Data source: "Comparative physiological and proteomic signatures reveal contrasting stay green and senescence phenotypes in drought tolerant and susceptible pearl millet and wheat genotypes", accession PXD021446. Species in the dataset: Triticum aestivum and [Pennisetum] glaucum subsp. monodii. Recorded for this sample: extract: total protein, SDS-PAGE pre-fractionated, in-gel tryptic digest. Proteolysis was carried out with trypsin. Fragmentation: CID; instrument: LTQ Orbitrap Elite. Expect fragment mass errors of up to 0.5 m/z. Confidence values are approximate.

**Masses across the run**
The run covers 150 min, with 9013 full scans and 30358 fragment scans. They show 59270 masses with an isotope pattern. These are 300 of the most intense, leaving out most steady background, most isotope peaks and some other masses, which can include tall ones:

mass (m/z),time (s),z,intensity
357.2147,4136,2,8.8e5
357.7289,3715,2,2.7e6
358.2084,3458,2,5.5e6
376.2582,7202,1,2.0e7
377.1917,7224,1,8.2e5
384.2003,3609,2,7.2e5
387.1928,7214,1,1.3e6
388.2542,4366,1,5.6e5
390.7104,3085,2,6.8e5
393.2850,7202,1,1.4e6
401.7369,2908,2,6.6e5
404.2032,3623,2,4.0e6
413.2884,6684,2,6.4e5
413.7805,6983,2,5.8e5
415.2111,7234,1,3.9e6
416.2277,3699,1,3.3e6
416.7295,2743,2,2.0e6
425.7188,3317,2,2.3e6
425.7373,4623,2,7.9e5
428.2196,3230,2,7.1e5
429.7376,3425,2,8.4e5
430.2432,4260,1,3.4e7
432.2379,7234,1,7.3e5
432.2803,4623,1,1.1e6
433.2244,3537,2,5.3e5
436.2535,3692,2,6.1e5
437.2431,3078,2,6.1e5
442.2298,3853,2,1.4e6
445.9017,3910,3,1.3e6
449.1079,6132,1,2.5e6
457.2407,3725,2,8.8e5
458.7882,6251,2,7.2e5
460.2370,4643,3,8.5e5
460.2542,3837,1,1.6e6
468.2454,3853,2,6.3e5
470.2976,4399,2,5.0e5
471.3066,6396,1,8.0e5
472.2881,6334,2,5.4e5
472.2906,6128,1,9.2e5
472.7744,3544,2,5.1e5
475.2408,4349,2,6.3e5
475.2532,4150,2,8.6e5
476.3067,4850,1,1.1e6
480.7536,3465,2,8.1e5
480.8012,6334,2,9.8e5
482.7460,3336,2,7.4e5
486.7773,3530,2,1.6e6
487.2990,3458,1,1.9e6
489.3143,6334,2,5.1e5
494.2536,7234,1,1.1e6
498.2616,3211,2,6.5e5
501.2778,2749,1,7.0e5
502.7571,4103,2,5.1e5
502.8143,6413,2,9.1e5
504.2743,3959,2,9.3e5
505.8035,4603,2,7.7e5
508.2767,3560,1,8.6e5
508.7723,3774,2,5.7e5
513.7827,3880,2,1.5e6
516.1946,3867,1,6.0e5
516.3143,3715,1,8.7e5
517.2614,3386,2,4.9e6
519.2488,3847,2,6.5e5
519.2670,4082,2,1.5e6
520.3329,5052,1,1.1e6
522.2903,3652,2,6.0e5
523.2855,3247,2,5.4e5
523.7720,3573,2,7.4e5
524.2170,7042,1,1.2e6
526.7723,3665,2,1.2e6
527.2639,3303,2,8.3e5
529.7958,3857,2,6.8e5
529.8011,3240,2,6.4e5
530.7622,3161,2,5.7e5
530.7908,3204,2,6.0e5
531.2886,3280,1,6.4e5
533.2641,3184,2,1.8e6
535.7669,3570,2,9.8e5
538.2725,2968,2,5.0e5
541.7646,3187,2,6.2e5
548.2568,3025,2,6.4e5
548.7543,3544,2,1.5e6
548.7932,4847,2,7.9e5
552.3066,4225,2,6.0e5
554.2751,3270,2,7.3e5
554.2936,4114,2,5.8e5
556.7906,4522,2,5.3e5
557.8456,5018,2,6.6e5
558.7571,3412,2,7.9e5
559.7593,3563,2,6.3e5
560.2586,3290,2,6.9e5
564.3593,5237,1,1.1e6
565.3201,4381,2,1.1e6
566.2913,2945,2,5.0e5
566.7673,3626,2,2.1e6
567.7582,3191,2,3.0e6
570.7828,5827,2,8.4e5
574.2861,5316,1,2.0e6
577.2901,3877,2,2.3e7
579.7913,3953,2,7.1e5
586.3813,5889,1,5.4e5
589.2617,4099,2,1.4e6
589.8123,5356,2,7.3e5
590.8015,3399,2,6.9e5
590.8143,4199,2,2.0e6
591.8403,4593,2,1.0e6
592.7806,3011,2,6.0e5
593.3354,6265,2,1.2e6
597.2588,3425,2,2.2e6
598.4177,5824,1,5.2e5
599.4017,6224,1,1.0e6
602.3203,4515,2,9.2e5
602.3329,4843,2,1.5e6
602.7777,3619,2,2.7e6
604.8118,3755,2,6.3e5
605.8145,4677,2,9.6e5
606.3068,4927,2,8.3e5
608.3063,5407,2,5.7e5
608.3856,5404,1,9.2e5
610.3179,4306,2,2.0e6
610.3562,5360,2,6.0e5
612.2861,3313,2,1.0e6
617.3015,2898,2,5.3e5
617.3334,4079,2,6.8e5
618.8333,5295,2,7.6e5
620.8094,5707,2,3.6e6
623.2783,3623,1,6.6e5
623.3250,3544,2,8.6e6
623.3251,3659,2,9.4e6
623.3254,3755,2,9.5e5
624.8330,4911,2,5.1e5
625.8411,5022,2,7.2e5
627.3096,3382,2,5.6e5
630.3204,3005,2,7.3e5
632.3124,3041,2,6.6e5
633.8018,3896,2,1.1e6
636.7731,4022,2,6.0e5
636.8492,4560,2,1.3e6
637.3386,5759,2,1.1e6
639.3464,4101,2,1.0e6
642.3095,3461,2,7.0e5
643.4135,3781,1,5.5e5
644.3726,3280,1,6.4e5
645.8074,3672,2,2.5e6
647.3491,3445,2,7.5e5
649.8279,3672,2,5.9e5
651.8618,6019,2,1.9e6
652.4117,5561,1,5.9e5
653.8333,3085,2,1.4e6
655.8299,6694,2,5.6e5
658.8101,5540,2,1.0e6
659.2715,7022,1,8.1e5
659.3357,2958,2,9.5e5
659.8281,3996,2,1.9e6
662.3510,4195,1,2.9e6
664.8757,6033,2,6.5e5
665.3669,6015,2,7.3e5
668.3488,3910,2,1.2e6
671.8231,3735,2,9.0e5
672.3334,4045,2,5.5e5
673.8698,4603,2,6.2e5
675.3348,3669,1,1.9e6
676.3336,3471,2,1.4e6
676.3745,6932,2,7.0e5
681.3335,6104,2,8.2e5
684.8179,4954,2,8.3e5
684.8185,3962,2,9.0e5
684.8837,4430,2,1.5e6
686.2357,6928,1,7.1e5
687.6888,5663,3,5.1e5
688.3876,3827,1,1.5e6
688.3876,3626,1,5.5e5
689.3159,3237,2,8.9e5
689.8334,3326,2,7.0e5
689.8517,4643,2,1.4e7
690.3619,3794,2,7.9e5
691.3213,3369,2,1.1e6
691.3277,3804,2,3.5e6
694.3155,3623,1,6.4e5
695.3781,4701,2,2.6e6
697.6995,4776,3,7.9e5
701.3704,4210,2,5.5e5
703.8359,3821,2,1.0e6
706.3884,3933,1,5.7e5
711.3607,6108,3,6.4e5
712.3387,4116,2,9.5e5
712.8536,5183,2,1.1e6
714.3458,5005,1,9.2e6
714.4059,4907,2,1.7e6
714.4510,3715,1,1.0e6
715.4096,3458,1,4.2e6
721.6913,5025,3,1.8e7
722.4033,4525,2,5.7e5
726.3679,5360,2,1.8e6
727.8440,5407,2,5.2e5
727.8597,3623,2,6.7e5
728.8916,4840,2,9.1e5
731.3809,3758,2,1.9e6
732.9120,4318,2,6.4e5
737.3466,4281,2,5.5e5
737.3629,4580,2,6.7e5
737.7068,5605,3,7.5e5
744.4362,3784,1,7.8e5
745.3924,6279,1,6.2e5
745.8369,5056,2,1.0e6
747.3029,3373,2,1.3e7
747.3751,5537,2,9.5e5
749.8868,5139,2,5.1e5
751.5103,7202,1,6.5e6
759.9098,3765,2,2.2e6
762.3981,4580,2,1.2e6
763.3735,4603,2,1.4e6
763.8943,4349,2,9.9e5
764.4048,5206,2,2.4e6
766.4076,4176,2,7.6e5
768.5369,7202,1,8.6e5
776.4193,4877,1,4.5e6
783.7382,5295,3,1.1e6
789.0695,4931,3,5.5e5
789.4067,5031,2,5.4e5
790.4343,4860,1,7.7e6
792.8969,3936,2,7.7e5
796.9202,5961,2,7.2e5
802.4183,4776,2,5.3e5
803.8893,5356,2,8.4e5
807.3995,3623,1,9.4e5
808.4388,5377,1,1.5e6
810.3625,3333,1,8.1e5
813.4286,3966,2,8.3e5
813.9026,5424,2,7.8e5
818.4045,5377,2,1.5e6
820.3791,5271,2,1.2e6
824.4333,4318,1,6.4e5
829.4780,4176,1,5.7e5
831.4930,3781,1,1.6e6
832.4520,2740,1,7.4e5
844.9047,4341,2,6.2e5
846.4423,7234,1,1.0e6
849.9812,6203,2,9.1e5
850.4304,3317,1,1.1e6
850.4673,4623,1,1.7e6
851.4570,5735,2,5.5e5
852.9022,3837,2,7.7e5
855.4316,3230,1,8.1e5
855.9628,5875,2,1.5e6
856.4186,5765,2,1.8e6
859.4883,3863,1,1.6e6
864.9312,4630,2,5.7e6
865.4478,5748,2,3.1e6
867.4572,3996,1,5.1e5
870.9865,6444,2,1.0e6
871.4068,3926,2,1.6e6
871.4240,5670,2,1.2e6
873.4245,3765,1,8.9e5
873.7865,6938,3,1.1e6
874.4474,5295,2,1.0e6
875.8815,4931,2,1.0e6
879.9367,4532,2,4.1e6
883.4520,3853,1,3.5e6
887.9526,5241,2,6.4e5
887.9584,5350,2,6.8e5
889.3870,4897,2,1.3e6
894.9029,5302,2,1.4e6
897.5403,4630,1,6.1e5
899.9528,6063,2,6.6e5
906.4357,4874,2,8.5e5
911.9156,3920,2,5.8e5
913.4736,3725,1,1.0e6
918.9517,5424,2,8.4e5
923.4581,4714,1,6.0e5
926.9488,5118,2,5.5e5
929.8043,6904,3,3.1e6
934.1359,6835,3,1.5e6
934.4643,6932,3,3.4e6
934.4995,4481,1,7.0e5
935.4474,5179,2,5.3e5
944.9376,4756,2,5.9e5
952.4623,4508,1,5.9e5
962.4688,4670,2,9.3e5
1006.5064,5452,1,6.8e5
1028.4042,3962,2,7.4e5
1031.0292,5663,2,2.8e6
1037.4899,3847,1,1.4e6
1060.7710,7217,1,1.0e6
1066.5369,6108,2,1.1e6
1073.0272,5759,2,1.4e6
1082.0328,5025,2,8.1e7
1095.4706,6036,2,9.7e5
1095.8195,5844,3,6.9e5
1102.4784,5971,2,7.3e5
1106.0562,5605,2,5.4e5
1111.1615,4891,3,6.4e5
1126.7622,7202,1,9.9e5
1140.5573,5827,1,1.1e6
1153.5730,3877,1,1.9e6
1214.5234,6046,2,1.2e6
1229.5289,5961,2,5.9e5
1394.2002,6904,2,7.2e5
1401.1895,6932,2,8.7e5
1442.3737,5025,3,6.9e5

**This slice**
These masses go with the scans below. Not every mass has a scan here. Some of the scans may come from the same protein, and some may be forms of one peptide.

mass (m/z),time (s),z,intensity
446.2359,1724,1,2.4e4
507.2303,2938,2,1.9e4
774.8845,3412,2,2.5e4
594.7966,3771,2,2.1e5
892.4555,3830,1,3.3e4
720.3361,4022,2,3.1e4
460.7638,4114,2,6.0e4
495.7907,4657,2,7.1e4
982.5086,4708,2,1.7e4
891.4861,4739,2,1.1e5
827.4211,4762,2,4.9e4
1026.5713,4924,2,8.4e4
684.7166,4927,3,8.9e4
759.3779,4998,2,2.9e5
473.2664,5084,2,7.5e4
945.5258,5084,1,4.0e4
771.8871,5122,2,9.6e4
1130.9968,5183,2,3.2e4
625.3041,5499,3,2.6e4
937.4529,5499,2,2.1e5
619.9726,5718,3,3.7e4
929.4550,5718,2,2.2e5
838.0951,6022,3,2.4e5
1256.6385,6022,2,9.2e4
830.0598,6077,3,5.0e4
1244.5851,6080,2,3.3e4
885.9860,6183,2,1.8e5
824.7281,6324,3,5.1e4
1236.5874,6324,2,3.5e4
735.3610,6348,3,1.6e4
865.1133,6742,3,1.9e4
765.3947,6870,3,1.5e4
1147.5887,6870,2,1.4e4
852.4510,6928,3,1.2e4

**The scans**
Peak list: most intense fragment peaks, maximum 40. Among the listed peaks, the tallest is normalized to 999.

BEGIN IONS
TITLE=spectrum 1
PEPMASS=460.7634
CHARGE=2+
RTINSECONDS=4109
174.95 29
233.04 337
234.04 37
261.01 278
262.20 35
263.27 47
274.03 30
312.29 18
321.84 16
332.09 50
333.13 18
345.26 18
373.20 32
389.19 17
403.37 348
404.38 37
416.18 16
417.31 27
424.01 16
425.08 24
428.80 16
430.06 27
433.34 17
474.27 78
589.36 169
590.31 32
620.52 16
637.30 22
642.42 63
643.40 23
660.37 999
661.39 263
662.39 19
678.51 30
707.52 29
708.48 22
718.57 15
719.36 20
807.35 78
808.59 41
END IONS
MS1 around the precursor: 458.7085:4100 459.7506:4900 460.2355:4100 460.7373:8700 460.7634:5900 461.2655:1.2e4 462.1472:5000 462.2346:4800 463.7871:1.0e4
Annotated peaks:
174.95 → y1
233.04 → a2
261.01 → b2
274.03 → y2
332.09 → b3
373.20 → y3
474.27 → y4
589.36 → y5
590.31 → y5 isotope
642.42 → y6-H2O
660.37 → y6
661.39 → y6 isotope
807.35 → y7
Rank 1: LFADTVVR [99%]

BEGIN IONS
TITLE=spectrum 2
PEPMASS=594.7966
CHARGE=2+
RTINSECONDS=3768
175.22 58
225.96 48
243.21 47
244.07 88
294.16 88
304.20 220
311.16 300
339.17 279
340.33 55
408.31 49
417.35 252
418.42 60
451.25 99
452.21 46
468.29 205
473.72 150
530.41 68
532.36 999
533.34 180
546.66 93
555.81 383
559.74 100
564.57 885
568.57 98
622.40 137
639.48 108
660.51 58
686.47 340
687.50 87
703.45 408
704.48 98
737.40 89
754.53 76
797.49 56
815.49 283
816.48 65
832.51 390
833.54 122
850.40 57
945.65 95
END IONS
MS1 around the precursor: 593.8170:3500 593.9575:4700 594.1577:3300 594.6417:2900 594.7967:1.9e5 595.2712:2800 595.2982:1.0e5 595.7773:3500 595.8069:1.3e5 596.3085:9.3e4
Annotated peaks:
175.22 → y1
244.07 → b2
304.20 → y2
339.17 → b3-H2O
417.35 → y3
418.42 → y3 isotope
468.29 → b4-H2O
530.41 → y8++
532.36 → y4
533.34 → y4 isotope
639.48 → b5-H2O
686.47 → y5-NH3
687.50 → y5-NH3 isotope
703.45 → y5
704.48 → y5 isotope
754.53 → b6-H2O
815.49 → y6-NH3
816.48 → y6-NH3 isotope
832.51 → y6
833.54 → y6 isotope
945.65 → y7
Rank 1: ENIEK(carb)DIER [90%]

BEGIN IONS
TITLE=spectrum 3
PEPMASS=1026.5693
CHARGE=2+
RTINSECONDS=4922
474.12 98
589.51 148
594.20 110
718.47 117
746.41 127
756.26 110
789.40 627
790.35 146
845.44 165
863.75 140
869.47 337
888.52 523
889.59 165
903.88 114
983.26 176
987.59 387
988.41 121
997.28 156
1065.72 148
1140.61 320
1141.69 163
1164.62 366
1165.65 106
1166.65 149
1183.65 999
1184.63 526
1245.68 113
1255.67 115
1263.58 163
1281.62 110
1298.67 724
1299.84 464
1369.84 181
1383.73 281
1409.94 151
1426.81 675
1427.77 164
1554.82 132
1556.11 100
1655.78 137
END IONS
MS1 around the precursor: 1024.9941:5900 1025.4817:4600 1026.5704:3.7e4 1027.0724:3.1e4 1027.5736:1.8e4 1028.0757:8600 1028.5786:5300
Annotated peaks:
589.51 → y5
718.47 → y6
789.40 → y7
790.35 → y7 isotope
869.47 → b9
888.52 → y8
889.59 → y8 isotope
987.59 → y9
988.41 → y9 isotope
1065.72 → b11
1164.62 → b12
1166.65 → y11-NH3
1183.65 → y11
1184.63 → y11 isotope
1245.68 → b13-H2O
1281.62 → y12-NH3
1298.67 → y12
1299.84 → y12 isotope
1369.84 → y13
1426.81 → y14
1427.77 → y14 isotope
1554.82 → y15
1655.78 → y16
Rank 1: IAVITQGADPVVVAEDGK(carb)VK [90%]

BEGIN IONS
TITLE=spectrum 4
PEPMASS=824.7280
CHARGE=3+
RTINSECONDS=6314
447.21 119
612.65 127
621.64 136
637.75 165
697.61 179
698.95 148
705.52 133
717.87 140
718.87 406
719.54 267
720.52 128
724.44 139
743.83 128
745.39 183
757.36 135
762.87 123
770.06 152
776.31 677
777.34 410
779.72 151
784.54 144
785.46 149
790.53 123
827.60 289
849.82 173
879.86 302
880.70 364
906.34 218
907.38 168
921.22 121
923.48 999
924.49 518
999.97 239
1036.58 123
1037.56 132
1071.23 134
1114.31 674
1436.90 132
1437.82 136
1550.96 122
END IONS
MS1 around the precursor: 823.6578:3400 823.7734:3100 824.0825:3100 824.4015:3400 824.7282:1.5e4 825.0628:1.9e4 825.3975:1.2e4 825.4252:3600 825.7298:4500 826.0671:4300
Annotated peaks:
637.75 → b11++
718.87 → b12++
762.87 → y19+++
776.31 → y7
777.34 → y7 isotope
827.60 → b7
879.86 → y15++
906.34 → y8-NH3 or b8-H2O
923.48 → y8
1036.58 → y9
1114.31 → b19++
1436.90 → b12
1437.82 → b12 isotope
Rank 1: DAQEK(carb)VLPYADYIFGNETEAR [25%]; alternatively (carb)-DAQEKVLPYADYIFGNETEAR [10%]; alternatively something unlisted [65%]
These differ only in where the modification sits.

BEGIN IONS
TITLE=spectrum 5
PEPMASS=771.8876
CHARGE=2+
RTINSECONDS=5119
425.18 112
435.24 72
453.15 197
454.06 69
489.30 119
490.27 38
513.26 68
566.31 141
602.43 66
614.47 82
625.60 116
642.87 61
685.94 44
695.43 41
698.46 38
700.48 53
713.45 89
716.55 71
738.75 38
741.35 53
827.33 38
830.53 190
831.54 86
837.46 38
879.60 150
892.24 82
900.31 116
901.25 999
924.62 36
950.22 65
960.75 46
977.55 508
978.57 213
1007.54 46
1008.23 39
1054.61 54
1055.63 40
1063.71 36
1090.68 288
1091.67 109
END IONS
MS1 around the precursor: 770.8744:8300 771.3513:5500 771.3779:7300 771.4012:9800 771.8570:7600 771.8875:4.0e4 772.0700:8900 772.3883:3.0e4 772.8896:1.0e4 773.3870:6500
Annotated peaks:
425.18 → a4
435.24 → b4-H2O
453.15 → b4
454.06 → b4 isotope
489.30 → y5
490.27 → y5 isotope
566.31 → b5
602.43 → y6
614.47 → y11++
642.87 → y12++
695.43 → b6-H2O
698.46 → y7-H2O
700.48 → y13++
713.45 → b6
716.55 → y7
827.33 → b7
830.53 → y8
831.54 → y8 isotope
977.55 → y9
978.57 → y9 isotope
1054.61 → b9
1055.63 → b9 isotope
1090.68 → y10
1091.67 → y10 isotope
Rank 1: (ac)-TDGHLFNNISLGGR [99%]

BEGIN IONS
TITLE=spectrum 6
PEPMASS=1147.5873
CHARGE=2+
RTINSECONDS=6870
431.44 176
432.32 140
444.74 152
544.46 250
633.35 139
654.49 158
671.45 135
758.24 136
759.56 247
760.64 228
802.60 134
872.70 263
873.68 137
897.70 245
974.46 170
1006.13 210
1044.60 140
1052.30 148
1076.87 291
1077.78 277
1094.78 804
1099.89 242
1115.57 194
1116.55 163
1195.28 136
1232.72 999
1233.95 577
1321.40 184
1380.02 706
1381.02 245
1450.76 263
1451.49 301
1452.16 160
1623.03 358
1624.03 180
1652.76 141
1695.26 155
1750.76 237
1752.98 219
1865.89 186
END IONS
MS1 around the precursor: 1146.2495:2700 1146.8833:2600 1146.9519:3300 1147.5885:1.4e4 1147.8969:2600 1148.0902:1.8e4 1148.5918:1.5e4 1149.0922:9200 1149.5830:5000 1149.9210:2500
Annotated peaks:
431.44 → y4
544.46 → y5 or b5
654.49 → b7-H2O or y6-H2O
759.56 → y7
872.70 → y8
873.68 → y8 isotope
897.70 → b10-H2O
1044.60 → b11-H2O
1076.87 → y10
1232.72 → y12
1380.02 → y13
1381.02 → y13 isotope
1450.76 → y14
1623.03 → y16
1624.03 → y16 isotope
1750.76 → b18 or y18
1865.89 → y19
Rank 1: LVDTN(deam)GAGDAFVGGFLSQLVQGK [90%]

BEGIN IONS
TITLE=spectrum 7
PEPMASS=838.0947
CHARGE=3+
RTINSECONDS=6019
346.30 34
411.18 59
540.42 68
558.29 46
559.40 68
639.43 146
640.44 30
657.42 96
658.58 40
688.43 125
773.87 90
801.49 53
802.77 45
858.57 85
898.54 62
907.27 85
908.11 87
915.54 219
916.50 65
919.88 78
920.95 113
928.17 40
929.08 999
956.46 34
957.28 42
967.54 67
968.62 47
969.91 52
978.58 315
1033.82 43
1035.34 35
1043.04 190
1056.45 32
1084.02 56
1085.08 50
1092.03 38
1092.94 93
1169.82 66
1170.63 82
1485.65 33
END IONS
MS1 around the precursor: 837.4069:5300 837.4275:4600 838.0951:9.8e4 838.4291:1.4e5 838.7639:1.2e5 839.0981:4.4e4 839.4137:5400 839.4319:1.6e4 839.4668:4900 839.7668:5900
Annotated peaks:
346.30 → y2
411.18 → b4-H2O
540.42 → b5-H2O
558.29 → b5
559.40 → y4
639.43 → b6-H2O
640.44 → b6-H2O isotope
657.42 → b6
658.58 → b6 isotope
688.43 → y5
773.87 → y13++
801.49 → y6
858.57 → y7
898.54 → y8-NH3
915.54 → y8
916.50 → y8 isotope
967.54 → b9
1092.03 → y19++
1169.82 → b21++
Rank 1: ETVVEVPNVSWEDIGGLENVK(carb)R [90%]

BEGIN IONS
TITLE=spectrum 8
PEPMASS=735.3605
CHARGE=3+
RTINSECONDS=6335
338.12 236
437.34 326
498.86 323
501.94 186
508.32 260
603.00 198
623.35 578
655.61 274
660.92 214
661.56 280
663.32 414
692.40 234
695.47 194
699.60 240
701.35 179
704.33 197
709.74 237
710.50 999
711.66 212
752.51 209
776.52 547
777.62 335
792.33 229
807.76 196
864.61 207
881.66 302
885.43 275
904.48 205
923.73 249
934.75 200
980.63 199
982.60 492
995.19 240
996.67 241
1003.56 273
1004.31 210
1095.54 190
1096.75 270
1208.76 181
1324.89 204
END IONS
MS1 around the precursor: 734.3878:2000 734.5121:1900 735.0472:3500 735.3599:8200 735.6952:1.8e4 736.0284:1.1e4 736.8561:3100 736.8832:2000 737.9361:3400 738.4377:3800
Annotated peaks:
338.12 → y2
437.34 → y3
498.86 → y8++
508.32 → y4
623.35 → y5
663.32 → b6
692.40 → y6-H2O
710.50 → y6
711.66 → y6 isotope
776.52 → b7
777.62 → b7 isotope
864.61 → y7-NH3
881.66 → y7 or y15++
923.73 → b8
996.67 → y8
1003.56 → y17++
1095.54 → b10
1208.76 → b11
Rank 1: TPPFGYLFDGLDK(carb)SDAVYR [90%]

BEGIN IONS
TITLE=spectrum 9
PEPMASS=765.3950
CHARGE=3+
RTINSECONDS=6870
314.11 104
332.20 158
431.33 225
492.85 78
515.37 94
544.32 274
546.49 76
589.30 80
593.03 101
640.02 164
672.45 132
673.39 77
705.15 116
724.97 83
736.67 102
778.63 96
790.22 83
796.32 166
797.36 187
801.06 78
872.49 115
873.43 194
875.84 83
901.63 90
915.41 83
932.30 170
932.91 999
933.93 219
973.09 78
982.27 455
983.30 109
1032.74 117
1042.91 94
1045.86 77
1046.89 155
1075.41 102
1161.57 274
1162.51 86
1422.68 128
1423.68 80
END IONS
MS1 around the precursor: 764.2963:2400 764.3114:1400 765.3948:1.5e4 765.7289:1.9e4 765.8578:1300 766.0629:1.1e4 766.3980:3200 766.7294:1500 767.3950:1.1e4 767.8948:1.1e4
Annotated peaks:
314.11 → y3-H2O
332.20 → y3
431.33 → y4
544.32 → b5 or y5
672.45 → y6
872.49 → y8
875.84 → y18++ or b18++
915.41 → b10
932.91 → b19++
973.09 → b20-H2O++
982.27 → b20++
1032.74 → y21-H2O++
1045.86 → b21++
1161.57 → b12
1162.51 → b12 isotope
1422.68 → b15
1423.68 → b15 isotope
Rank 1: LVDTN(deam)GAGDAFVGGFLSQLVQGK [65%]; alternatively something unlisted [35%]

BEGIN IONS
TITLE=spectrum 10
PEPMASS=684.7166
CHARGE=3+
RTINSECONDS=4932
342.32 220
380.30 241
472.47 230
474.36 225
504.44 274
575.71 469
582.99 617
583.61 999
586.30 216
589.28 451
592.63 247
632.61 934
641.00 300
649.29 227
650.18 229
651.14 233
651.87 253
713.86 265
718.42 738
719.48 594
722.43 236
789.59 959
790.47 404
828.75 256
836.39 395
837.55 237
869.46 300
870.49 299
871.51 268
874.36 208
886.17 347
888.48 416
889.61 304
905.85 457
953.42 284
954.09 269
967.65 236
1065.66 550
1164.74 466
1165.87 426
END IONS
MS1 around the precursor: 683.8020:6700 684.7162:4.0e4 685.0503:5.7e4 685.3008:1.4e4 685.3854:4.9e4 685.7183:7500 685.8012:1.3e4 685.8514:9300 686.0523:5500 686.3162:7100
The same neutral mass as scan 3, at another charge and at about the same time. The peaks in common include scan 3's b9, b11, b12, y5, y6, y7 and y8.
Annotated peaks:
342.32 → b7++
380.30 → b4-NH3
474.36 → y4
582.99 → b12++
589.28 → y5
592.63 → y11++
632.61 → b13++
650.18 → y12++
713.86 → y14++
718.42 → y6
789.59 → y7
790.47 → y7 isotope
828.75 → y16++
869.46 → b9
888.48 → y8
889.61 → y8 isotope
953.42 → b19++
1065.66 → b11
1164.74 → b12
1165.87 → b12 isotope
Rank 1: IAVITQGADPVVVAEDGK(carb)VK [90%]

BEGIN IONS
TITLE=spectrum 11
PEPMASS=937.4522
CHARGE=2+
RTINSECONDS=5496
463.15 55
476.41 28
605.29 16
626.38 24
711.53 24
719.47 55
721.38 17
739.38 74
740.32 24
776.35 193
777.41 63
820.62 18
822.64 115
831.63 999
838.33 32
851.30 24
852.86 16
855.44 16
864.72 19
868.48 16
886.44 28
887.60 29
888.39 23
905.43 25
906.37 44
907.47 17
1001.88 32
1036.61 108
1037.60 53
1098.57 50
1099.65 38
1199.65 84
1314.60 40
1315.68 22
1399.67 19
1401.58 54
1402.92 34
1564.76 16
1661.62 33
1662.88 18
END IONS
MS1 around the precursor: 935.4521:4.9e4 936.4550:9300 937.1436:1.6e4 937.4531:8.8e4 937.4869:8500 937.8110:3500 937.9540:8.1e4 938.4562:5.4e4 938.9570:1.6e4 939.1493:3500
Annotated peaks:
476.41 → y4
605.29 → y5
719.47 → y6
776.35 → y7
777.41 → y7 isotope
822.64 → y14-H2O++
831.63 → y14++
838.33 → b7
905.43 → y8-H2O
906.37 → y8-NH3
907.47 → y8-NH3 isotope
1036.61 → y9
1037.60 → y9 isotope
1098.57 → b9
1099.65 → b9 isotope
1199.65 → y10
1314.60 → y11
1315.68 → y11 isotope
1401.58 → y12
1661.62 → y14
Rank 1: VLPYSDYIFGNETEAR [99%]

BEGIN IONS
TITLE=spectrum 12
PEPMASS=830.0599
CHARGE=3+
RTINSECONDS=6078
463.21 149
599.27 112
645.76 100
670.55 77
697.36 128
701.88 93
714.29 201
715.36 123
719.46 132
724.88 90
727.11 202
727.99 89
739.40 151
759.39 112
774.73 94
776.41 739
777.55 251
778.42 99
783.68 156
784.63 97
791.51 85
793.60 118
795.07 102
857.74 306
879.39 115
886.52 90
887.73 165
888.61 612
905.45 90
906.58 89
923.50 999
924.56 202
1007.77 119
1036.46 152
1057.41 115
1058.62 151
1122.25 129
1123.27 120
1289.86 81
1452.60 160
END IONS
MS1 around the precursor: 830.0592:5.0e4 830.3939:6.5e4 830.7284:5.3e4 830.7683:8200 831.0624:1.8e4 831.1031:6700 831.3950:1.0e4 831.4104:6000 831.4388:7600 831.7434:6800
Annotated peaks:
645.76 → b11++
697.36 → b6-NH3
714.29 → b6
715.36 → b6 isotope
719.46 → y6
727.11 → b12++
759.39 → y7-NH3
776.41 → y7
777.55 → y7 isotope
783.68 → b13++
905.45 → y8-H2O
923.50 → y8
1036.46 → y9
1057.41 → b18++
1122.25 → b19++
1452.60 → b12
Rank 1: DAQEK(carb)VLPYSDYIFGNETEAR [30%]; alternatively something unlisted [70%]

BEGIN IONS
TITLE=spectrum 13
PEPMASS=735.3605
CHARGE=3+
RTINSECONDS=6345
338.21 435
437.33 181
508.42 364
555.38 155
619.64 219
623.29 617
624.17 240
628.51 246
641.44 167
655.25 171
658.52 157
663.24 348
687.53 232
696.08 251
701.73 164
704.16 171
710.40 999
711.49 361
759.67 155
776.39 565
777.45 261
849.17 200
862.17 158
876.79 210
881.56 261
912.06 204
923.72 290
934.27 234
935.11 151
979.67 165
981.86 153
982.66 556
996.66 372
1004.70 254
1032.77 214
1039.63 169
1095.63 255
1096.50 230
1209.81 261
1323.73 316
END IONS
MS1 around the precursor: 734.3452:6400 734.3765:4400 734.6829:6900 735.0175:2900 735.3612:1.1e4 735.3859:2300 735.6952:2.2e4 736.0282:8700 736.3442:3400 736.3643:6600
The same precursor as scan 8 and at about the same time. The peaks in common include scan 8's b8, b10, y2, y3, y4, y5, y6 and y8.
Annotated peaks:
338.21 → y2
437.33 → y3
508.42 → y4
555.38 → y9++
623.29 → y5
624.17 → y5 isotope
641.44 → y11++
663.24 → b6
710.40 → y6
711.49 → y6 isotope
776.39 → b7
777.45 → b7 isotope
849.17 → b15++
881.56 → y7
923.72 → b8
934.27 → b17++
996.66 → y8
1095.63 → b10
1323.73 → b12
Rank 1: TPPFGYLFDGLDK(carb)SDAVYR [90%]

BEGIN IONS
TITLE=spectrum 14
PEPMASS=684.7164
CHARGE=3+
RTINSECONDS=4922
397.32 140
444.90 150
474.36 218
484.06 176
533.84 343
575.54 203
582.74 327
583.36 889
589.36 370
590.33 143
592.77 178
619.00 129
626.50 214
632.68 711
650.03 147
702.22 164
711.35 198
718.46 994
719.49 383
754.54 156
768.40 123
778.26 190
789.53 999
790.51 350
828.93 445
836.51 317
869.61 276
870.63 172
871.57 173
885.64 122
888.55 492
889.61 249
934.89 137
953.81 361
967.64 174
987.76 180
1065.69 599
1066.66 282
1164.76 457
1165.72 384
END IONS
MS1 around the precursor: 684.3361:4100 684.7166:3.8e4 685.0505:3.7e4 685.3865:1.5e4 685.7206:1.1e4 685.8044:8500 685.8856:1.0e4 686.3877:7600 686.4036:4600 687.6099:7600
The same precursor as scan 10 and at about the same time. The peaks in common include that scan's b19++, y4, y5, y6, y7, y8, y11++ and y12++.
Annotated peaks:
397.32 → b4
444.90 → y8++
474.36 → y4
484.06 → b10++
582.74 → b12++
589.36 → y5
590.33 → y5 isotope
592.77 → y11++
626.50 → b6
632.68 → b13++
650.03 → y12++
718.46 → y6
719.49 → y6 isotope
754.54 → b8
778.26 → y15++
789.53 → y7
790.51 → y7 isotope
869.61 → b9
870.63 → b9 isotope
871.57 → y8-NH3
888.55 → y8
889.61 → y8 isotope
934.89 → y18++
953.81 → b19++
987.76 → y9
1065.69 → b11
1066.66 → b11 isotope
1164.76 → b12
1165.72 → b12 isotope
Rank 1: IAVITQGADPVVVAEDGK(carb)VK [90%]

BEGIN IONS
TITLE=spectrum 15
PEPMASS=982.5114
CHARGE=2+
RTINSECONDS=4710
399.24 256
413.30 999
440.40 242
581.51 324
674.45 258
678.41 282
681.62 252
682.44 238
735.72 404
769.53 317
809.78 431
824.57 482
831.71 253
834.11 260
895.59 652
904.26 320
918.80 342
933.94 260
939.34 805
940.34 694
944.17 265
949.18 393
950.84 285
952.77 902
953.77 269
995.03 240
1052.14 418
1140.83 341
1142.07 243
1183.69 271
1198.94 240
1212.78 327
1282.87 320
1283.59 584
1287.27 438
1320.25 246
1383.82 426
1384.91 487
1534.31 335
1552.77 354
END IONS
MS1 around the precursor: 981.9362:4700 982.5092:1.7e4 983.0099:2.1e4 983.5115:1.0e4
Annotated peaks:
413.30 → y4
581.51 → y6
682.44 → y7
824.57 → y9
895.59 → y10
1140.83 → b12
1183.69 → a13
1282.87 → b14
1383.82 → b15
Rank 1: (carb)-LKSVAEANAAAAAATPAPPAE [30%]; alternatively something unlisted [70%]

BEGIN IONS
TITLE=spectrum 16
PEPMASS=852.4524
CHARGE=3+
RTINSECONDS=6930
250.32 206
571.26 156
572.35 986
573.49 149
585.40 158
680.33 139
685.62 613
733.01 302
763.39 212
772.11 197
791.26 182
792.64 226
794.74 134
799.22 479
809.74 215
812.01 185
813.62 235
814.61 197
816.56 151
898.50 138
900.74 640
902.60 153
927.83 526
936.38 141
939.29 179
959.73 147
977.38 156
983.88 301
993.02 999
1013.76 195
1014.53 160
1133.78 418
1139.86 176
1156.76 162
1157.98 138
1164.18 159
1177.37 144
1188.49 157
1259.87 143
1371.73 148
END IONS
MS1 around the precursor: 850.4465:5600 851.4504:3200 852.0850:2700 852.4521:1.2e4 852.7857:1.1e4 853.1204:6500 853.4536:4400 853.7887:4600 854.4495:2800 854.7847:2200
Annotated peaks:
572.35 → y6
573.49 → y6 isotope
585.40 → b5-H2O
685.62 → y7
772.11 → b13++
813.62 → y8
816.56 → b7
900.74 → y9
936.38 → b16++
977.38 → y18++
983.88 → b17-H2O++
1013.76 → y10
1156.76 → y21++
1371.73 → b12
Rank 1: GWETENVEEIALK(carb)ISQLPLASGK [30%]; alternatively something unlisted [70%]

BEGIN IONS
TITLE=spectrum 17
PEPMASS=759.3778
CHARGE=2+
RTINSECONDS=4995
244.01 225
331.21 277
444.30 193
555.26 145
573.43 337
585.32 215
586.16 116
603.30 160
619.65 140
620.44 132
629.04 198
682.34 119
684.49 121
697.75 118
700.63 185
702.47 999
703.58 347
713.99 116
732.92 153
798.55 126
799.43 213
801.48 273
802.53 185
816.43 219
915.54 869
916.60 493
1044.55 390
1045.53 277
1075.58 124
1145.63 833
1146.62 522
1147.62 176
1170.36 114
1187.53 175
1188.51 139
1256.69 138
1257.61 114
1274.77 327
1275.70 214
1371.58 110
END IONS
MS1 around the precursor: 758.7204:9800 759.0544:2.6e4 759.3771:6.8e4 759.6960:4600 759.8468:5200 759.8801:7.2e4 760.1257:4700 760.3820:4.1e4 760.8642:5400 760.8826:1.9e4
Annotated peaks:
244.01 → b2
331.21 → y3
444.30 → y4
573.43 → y5
585.32 → b5-H2O
603.30 → b5
629.04 → y11-H2O++
684.49 → y6-H2O
702.47 → y6
703.58 → y6 isotope
799.43 → b7-NH3
801.48 → y7
816.43 → b7
915.54 → y8
916.60 → y8 isotope
1044.55 → y9
1045.53 → y9 isotope
1145.63 → y10
1146.62 → y10 isotope
1187.53 → b10
1188.51 → b10 isotope
1256.69 → y11-H2O
1274.77 → y11
1275.70 → y11 isotope
1371.58 → b12
Rank 1: GWETENVEEIALK [99%]

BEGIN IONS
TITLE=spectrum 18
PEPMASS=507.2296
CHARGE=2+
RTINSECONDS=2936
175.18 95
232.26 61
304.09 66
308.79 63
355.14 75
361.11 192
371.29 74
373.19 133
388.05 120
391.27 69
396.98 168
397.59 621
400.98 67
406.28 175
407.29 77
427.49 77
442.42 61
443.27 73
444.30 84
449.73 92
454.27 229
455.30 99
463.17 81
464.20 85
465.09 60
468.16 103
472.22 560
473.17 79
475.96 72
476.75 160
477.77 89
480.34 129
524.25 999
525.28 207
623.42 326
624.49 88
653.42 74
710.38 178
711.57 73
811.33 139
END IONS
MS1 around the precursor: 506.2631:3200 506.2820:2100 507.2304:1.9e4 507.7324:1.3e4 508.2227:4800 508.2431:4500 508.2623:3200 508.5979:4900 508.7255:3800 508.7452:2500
Annotated peaks:
175.18 → y1 or a2
232.26 → y2
304.09 → b3
361.11 → y3
373.19 → b4-H2O
391.27 → b4
406.28 → y7++
472.22 → b5-H2O
473.17 → b5-H2O isotope
524.25 → y4
525.28 → y4 isotope
623.42 → y5
624.49 → y5 isotope
653.42 → b6
710.38 → y6
711.57 → y6 isotope
811.33 → y7
Rank 1: SDTSVYEGR [99%]

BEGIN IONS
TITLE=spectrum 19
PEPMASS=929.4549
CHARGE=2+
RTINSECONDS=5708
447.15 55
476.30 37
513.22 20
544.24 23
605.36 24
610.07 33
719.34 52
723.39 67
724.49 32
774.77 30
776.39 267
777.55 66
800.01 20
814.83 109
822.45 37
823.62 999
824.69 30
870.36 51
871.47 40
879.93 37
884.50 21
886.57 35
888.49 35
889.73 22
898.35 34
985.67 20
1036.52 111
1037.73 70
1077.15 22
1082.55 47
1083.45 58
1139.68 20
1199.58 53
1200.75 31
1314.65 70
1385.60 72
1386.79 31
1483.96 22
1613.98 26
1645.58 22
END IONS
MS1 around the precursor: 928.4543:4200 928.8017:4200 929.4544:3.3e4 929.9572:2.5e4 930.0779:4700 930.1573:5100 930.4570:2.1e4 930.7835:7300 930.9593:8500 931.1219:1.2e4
Annotated peaks:
476.30 → y4
544.24 → b5
605.36 → y5
719.34 → y6
774.77 → y13++
776.39 → y7
777.55 → y7 isotope
814.83 → y14-H2O++ or y14-NH3++
822.45 → b7
823.62 → y14++
879.93 → y15++
1036.52 → y9
1082.55 → b9
1139.68 → b10
1199.58 → y10
1200.75 → y10 isotope
1314.65 → y11
1385.60 → y12
1386.79 → y12 isotope
Rank 1: VLPYADYIFGNETEAR [98%]

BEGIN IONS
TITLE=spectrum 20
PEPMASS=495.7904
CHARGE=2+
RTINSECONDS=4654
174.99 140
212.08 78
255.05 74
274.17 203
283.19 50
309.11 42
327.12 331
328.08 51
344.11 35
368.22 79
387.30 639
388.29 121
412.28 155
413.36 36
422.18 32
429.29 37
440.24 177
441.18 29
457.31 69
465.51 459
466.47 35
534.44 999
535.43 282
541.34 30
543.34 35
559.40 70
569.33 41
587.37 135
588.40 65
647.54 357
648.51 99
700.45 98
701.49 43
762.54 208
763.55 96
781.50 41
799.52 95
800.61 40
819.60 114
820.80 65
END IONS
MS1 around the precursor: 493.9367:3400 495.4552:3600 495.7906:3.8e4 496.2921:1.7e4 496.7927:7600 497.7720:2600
Annotated peaks:
174.99 → y1
212.08 → b2-NH3
274.17 → y2
327.12 → b3-NH3
344.11 → b3
387.30 → y3
388.29 → y3 isotope
429.29 → a4
440.24 → b4-NH3
441.18 → b4-NH3 isotope
457.31 → b4
534.44 → y4
535.43 → y4 isotope
587.37 → b5-NH3
588.40 → b5-NH3 isotope
647.54 → y5
648.51 → y5 isotope
700.45 → b6-NH3
701.49 → b6-NH3 isotope
762.54 → y6
763.55 → y6 isotope
799.52 → b7-NH3
800.61 → b7-NH3 isotope
819.60 → y7
820.80 → y7 isotope
Rank 1: K(carb)GDLFLVR [65%]; alternatively (carb)-KGDLFLVR [25%]
These differ only in where the modification sits.

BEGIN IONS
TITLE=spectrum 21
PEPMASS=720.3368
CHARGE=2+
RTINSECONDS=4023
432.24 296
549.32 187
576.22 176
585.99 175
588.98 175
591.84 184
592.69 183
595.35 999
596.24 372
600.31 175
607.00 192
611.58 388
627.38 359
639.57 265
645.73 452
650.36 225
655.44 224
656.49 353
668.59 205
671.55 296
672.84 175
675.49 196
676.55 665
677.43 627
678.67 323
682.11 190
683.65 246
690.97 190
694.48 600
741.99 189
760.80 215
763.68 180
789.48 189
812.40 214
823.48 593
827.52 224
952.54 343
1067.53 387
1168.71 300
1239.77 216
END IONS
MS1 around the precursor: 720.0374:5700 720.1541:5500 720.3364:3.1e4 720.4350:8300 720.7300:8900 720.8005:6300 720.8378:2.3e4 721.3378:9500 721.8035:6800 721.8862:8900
Annotated peaks:
432.24 → y4
595.35 → y5
596.24 → y5 isotope
694.48 → y6
823.48 → y7
827.52 → b8-H2O
952.54 → y8
1067.53 → y9
1168.71 → y10
1239.77 → y11
Rank 1: LSATDEEVYDAAR [99%]

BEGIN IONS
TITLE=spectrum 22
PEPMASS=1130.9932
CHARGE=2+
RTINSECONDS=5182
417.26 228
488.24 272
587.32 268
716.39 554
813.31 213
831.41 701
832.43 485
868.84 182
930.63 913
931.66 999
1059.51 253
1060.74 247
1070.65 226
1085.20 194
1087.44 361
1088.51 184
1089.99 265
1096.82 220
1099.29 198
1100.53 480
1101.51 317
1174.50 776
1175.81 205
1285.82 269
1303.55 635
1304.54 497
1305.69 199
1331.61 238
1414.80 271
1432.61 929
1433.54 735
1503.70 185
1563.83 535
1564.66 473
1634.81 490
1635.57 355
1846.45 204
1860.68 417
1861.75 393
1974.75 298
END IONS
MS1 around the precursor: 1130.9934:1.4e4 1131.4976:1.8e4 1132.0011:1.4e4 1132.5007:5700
Annotated peaks:
417.26 → y3
488.24 → y4
587.32 → y5
716.39 → y6
813.31 → y7-H2O
831.41 → y7
832.43 → y7 isotope
930.63 → y8 or y16++
1059.51 → y9
1087.44 → b9
1088.51 → b9 isotope
1174.50 → y10
1303.55 → y11
1304.54 → y11 isotope
1331.61 → b11
1432.61 → y12
1433.54 → y12 isotope
1563.83 → y13
1564.66 → y13 isotope
1634.81 → y14
1860.68 → y16
1861.75 → y16 isotope
1974.75 → y17
Rank 1: (carb)-KDNPEAMEEDEVDEVAEIR [75%]; alternatively K(carb)DNPEAMEEDEVDEVAEIR [15%]
These differ only in where the modification sits.

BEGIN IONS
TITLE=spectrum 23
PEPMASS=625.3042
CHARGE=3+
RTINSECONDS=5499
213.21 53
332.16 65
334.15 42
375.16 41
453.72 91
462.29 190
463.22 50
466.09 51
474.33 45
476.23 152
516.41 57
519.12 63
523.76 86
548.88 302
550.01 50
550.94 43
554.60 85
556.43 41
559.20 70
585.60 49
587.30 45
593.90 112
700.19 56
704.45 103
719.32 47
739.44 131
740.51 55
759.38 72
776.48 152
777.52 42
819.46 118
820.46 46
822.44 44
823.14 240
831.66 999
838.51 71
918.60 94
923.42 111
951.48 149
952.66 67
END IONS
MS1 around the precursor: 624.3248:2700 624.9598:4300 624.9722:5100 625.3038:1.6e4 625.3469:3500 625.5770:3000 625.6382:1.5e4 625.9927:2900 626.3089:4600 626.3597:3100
The same neutral mass as scan 11, at another charge and at about the same time. Recurring here: scan 11's b7, y4, y6, y7 and y14++.
Annotated peaks:
213.21 → b2
375.16 → y3
462.29 → y8++
476.23 → y4
587.30 → y5-H2O
719.32 → y6
759.38 → y7-NH3
776.48 → y7
777.52 → y7 isotope
822.44 → y14-H2O++
831.66 → y14++
838.51 → b7
923.42 → y8
951.48 → b8
952.66 → b8 isotope
Rank 1: VLPYSDYIFGNETEAR [90%]

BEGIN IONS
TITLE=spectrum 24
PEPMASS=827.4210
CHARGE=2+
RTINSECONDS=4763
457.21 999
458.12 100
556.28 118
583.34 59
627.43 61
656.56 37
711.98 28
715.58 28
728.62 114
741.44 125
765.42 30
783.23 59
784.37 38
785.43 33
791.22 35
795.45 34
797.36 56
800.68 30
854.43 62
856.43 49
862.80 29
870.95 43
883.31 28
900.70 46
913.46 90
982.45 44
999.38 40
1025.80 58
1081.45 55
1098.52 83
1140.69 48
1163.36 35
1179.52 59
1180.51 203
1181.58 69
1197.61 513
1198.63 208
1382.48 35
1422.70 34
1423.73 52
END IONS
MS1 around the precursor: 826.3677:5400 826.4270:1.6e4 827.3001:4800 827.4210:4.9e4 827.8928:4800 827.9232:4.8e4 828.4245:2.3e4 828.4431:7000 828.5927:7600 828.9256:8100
Annotated peaks:
457.21 → y5
458.12 → y5 isotope
556.28 → y6
627.43 → y7
728.62 → y14++
741.44 → y8
783.23 → b7-NH3
784.37 → b7-NH3 isotope
854.43 → y9
913.46 → b8
1081.45 → b10-NH3
1098.52 → b10
1140.69 → y12
1179.52 → b11-H2O
1180.51 → b11-NH3
1181.58 → b11-NH3 isotope
1197.61 → b11
1198.63 → b11 isotope
1422.70 → b14
Rank 1: VVWEDGNLNAVPGAGR [99%]

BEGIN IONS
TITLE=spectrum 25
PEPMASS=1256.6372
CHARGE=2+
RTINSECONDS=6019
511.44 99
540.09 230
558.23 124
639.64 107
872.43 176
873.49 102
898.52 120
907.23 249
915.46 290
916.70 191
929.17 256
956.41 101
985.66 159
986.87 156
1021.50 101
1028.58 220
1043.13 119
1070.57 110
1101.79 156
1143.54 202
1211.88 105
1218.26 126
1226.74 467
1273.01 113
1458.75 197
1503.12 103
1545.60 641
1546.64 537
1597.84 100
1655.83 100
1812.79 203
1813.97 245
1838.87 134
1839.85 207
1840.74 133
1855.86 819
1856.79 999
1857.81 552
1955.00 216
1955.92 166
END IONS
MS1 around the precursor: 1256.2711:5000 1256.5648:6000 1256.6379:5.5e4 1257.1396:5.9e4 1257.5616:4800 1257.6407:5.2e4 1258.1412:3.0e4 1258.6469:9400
Annotated peaks: no assignments
Rank 1: unassigned

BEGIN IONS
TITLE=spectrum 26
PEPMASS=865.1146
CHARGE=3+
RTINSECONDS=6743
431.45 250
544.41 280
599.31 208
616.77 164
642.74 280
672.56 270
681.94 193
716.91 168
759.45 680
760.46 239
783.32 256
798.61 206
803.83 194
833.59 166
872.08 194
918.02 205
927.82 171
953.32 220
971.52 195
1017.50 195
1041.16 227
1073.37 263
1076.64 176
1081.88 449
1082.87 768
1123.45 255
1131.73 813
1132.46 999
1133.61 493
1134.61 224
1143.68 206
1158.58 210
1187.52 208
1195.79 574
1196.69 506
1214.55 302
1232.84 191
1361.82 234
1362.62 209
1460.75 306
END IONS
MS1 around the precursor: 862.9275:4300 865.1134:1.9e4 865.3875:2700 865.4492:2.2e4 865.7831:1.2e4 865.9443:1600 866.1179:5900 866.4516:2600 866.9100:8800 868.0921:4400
Against scan 6, this peptide measures about 299.16 Da heavier. Shared peaks include scan 6's y4, y7 and y10.
Annotated peaks:
431.45 → y4
544.41 → y5
616.77 → y12++
672.56 → y6 or b13-H2O++
716.91 → y14-H2O++
759.45 → y7
760.46 → y7 isotope
783.32 → y15++
918.02 → b18++
971.52 → b9
1041.16 → y21++
1073.37 → b21-H2O++
1076.64 → y10
1081.88 → b21++ or y22-H2O++
1131.73 → b22++
1143.68 → b11
1195.79 → b23++
1214.55 → b12
1232.84 → y12 or y24++
1361.82 → b13 or y13-H2O
1460.75 → b14
Rank 1: EK(carb)LVDTNGAGDAFVGGFLSQLVQGK [85%]; alternatively something unlisted [15%]

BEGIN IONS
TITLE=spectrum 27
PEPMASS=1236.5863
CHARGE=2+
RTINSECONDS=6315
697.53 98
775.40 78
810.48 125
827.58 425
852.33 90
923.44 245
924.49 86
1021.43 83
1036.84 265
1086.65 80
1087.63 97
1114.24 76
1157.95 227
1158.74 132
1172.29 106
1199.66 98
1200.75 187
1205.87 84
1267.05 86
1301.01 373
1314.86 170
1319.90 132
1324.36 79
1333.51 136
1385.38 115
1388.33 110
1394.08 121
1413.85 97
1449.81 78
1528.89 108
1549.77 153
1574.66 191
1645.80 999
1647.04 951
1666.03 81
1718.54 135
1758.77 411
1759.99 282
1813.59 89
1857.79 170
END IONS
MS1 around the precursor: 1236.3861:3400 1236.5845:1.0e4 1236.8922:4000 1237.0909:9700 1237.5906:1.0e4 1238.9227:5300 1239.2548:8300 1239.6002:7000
Annotated peaks:
697.53 → b6-NH3
810.48 → b7-NH3
827.58 → b7
923.44 → y8
1087.63 → b9
1114.24 → b19++
1157.95 → y20++
1199.66 → y10
1314.86 → y11
1549.77 → b13
1645.80 → y14
1758.77 → y15
1857.79 → y16
Rank 1: (carb)-DAQEKVLPYADYIFGNETEAR [65%]; alternatively DAQEK(carb)VLPYADYIFGNETEAR [15%]; alternatively something unlisted [20%]
These differ only in where the modification sits.

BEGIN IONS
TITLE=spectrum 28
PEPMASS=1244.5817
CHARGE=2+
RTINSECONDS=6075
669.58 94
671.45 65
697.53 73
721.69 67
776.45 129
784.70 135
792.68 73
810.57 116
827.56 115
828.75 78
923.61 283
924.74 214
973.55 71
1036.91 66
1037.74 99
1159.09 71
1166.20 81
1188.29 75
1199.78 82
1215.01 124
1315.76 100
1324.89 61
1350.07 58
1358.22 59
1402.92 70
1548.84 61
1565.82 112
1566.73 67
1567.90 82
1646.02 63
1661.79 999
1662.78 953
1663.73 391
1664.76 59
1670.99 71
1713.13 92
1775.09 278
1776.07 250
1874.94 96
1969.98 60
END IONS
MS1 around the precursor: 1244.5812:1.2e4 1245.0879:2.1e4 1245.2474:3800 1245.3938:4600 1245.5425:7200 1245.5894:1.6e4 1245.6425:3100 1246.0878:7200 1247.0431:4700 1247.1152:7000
Annotated peaks:
697.53 → b6-NH3
776.45 → y7
810.57 → b7-NH3
827.56 → b7
828.75 → b7 isotope
923.61 → y8
1036.91 → y9
1199.78 → y10
1548.84 → b13-NH3
1565.82 → b13
1566.73 → b13 isotope
1661.79 → y14
1662.78 → y14 isotope
1713.13 → b14
1775.09 → y15
1776.07 → y15 isotope
Rank 1: DAQEK(carb)VLPYSDYIFGNETEAR [25%]; alternatively (carb)-DAQEKVLPYSDYIFGNETEAR [10%]; alternatively something unlisted [65%]
These differ only in where the modification sits.

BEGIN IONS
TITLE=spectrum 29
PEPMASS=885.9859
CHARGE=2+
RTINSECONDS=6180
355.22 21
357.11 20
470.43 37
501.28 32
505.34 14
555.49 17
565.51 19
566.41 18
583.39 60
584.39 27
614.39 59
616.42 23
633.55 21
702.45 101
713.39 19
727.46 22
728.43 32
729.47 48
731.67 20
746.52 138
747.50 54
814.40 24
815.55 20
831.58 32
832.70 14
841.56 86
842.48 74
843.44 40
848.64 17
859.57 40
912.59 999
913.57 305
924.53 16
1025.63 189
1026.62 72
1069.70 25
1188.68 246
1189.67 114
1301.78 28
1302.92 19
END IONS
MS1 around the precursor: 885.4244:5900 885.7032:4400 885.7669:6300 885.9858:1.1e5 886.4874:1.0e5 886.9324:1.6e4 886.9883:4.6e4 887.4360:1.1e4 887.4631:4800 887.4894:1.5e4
Annotated peaks:
357.11 → b3
470.43 → b4
583.39 → b5
584.39 → b5 isotope
702.45 → y6
728.43 → b6-H2O
729.47 → b6-NH3
746.52 → b6
747.50 → b6 isotope
831.58 → a7
841.56 → b7-H2O
859.57 → b7
912.59 → y8
913.57 → y8 isotope
1025.63 → y9
1026.62 → y9 isotope
1069.70 → b9
1188.68 → y10
1189.67 → y10 isotope
1301.78 → y11
1302.92 → y11 isotope
Rank 1: LDQLIYIPLPDVESR [99%]

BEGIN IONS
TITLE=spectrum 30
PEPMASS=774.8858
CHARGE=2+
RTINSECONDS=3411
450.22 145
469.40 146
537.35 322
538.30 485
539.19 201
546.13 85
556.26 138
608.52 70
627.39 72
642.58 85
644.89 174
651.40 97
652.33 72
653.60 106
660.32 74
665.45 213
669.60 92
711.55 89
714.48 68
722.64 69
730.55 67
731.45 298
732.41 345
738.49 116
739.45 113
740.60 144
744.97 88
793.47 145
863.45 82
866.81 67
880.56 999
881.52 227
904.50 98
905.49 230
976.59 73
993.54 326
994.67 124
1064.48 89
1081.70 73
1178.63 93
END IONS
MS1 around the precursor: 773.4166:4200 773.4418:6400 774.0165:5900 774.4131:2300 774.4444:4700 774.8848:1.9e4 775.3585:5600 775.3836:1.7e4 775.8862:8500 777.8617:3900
Annotated peaks:
450.22 → y4
537.35 → y5
538.30 → b5-H2O
539.19 → b5-H2O isotope
556.26 → b5
651.40 → b6-H2O
665.45 → y6
738.49 → b7-H2O
793.47 → y7
863.45 → y8-NH3
880.56 → y8
881.52 → y8 isotope
976.59 → y9-NH3
993.54 → y9
994.67 → y9 isotope
1064.48 → y10
1081.70 → b10-H2O
1178.63 → y11
Rank 1: ELQNALSQQSSSTR [99%]

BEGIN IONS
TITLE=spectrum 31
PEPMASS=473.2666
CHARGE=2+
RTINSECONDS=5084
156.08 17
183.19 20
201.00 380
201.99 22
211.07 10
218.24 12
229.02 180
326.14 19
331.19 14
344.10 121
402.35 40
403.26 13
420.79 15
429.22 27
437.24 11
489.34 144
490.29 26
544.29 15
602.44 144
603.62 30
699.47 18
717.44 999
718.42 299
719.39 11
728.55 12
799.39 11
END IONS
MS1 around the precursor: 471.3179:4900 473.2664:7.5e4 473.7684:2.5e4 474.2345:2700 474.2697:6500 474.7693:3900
Annotated peaks:
201.00 → a2
229.02 → b2
344.10 → b3
402.35 → y4
403.26 → y4 isotope
429.22 → a4
489.34 → y5
490.29 → y5 isotope
544.29 → b5
602.44 → y6
603.62 → y6 isotope
717.44 → y7
718.42 → y7 isotope
Rank 1: DIDLSALAK [99%]

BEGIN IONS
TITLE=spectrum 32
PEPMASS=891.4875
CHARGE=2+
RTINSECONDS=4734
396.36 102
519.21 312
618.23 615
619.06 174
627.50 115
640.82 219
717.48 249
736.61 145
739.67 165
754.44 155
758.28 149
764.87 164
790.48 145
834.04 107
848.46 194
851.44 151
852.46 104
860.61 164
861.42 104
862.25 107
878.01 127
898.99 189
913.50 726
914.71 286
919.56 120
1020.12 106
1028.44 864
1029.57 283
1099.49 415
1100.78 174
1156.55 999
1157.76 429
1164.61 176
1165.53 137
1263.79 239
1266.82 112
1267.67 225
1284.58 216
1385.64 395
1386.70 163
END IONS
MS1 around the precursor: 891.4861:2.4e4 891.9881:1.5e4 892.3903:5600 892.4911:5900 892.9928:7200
Relative to scan 3, the neutral mass is about 270.16 Da lighter. Recurring here: scan 3's b12. Moved by the same mass: scan 3's y7 to 519.21 (y5 here), y8 to 618.23 (y6 here), y9 to 717.48 (y7 here), y11 to 913.50 (y9 here), y12 to 1028.44 (y10 here).
Annotated peaks:
519.21 → y5
618.23 → y6
619.06 → y6 isotope
717.48 → y7
754.44 → b8
851.44 → b9-H2O
852.46 → b9-H2O isotope
913.50 → y9
1028.44 → y10
1029.57 → y10 isotope
1099.49 → y11
1156.55 → y12
1164.61 → b12
1165.53 → b12 isotope
1263.79 → b13
1267.67 → y13-NH3
1284.58 → y13
1385.64 → y14
1386.70 → y14 isotope
Rank 1: IAVITQGADPVVVAEDGK [99%]

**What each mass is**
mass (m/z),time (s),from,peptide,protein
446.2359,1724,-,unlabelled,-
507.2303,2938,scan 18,SDTSVYEGR,a variant or close relative of dihydropyrimidinase (A0A3B6EP93)
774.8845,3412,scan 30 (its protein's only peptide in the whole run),ELQNALSQQSSSTR,Nucleoporin Nup133/Nup155-like N-terminal domain-containing protein (A0A9R1G658) (rests on one peptide)
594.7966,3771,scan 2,ENIEK(carb)DIER,Uncharacterized protein (A0A9R1G704)
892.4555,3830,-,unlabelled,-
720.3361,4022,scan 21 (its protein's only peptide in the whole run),LSATDEEVYDAAR,"ABC transporter B family member 25, mitochondrial (A0A3B6HUW5) (rests on one peptide)"
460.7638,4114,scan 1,LFADTVVR,Uncharacterized protein (A0A9R1DNU8)
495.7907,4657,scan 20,K(carb)GDLFLVR (site uncertain),Uncharacterized protein (A0A9R1G704)
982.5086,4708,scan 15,(carb)-LKSVAEANAAAAAATPAPPAE (only a guess),"Uncharacterized protein (A0A9R1DNU8), if the peptide is right"
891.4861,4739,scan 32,IAVITQGADPVVVAEDGK,Adenosine kinase (A0A3B6PM63)
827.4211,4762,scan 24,VVWEDGNLNAVPGAGR,dihydropyrimidinase (A0A3B6EP93)
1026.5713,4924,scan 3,IAVITQGADPVVVAEDGK(carb)VK,Adenosine kinase (A0A3B6PM63)
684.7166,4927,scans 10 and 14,IAVITQGADPVVVAEDGK(carb)VK,Adenosine kinase (A0A3B6PM63)
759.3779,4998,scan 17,GWETENVEEIALK,Adenosine kinase (A0A3B6PM63)
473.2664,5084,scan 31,DIDLSALAK,Uncharacterized protein (A0A9R1G704)
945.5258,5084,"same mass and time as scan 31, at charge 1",DIDLSALAK,Uncharacterized protein (A0A9R1G704)
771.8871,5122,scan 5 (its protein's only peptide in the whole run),(ac)-TDGHLFNNISLGGR,FACT complex subunit SSRP1 (A0A341PQY9) (rests on one peptide)
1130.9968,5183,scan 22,(carb)-KDNPEAMEEDEVDEVAEIR (site uncertain),Uncharacterized protein (A0A9R1G704)
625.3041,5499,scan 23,VLPYSDYIFGNETEAR,a variant or close relative of Adenosine kinase (A0A3B6PM63)
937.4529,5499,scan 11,VLPYSDYIFGNETEAR,a variant or close relative of Adenosine kinase (A0A3B6PM63)
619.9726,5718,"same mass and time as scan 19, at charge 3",VLPYADYIFGNETEAR,Adenosine kinase (A0A3B6PM63)
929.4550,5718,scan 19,VLPYADYIFGNETEAR,Adenosine kinase (A0A3B6PM63)
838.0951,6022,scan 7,ETVVEVPNVSWEDIGGLENVK(carb)R,Uncharacterized protein (A0A9R1G704)
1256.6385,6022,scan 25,unlabelled,-
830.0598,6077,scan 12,DAQEK(carb)VLPYSDYIFGNETEAR (only a guess),"a variant or close relative of Adenosine kinase (A0A3B6PM63), if the peptide is right"
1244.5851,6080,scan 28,DAQEK(carb)VLPYSDYIFGNETEAR (only a guess),"a variant or close relative of Adenosine kinase (A0A3B6PM63), if the peptide is right"
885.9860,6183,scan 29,LDQLIYIPLPDVESR,Uncharacterized protein (A0A9R1G704)
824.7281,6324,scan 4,DAQEK(carb)VLPYADYIFGNETEAR (only a guess),"Adenosine kinase (A0A3B6PM63), if the peptide is right"
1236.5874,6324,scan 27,(carb)-DAQEKVLPYADYIFGNETEAR (site uncertain),Adenosine kinase (A0A3B6PM63)
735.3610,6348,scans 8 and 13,TPPFGYLFDGLDK(carb)SDAVYR,dihydropyrimidinase (A0A3B6EP93)
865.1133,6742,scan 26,EK(carb)LVDTNGAGDAFVGGFLSQLVQGK,Adenosine kinase (A0A3B6PM63)
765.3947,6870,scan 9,LVDTN(deam)GAGDAFVGGFLSQLVQGK (uncertain),"Adenosine kinase (A0A3B6PM63), if the peptide is right"
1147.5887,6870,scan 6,LVDTN(deam)GAGDAFVGGFLSQLVQGK,Adenosine kinase (A0A3B6PM63)
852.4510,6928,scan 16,GWETENVEEIALK(carb)ISQLPLASGK (only a guess),"Adenosine kinase (A0A3B6PM63), if the peptide is right"

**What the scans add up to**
- Scans 2, 7, 20, 22, 29 and 31: 6 peptides of Uncharacterized protein (CFC21_051143, A0A9R1G704, Triticum aestivum). These scans cover residues 162-169, 479-500, 652-666, 682-690, 714-722 and 727-745 of its 818 residues.
- Scans 3, 6, 10, 11, 14, 17, 19, 23, 26, 27 and 32: 8 peptides of Adenosine kinase (LOC123137521, A0A3B6PM63, Triticum aestivum) or of its close relatives. Scans 4, 9, 12, 16 and 28 may belong here too.
- Scans 8, 13, 18 and 24: 3 peptides of dihydropyrimidinase (LOC123062351, A0A3B6EP93, Triticum aestivum) or of its close relatives.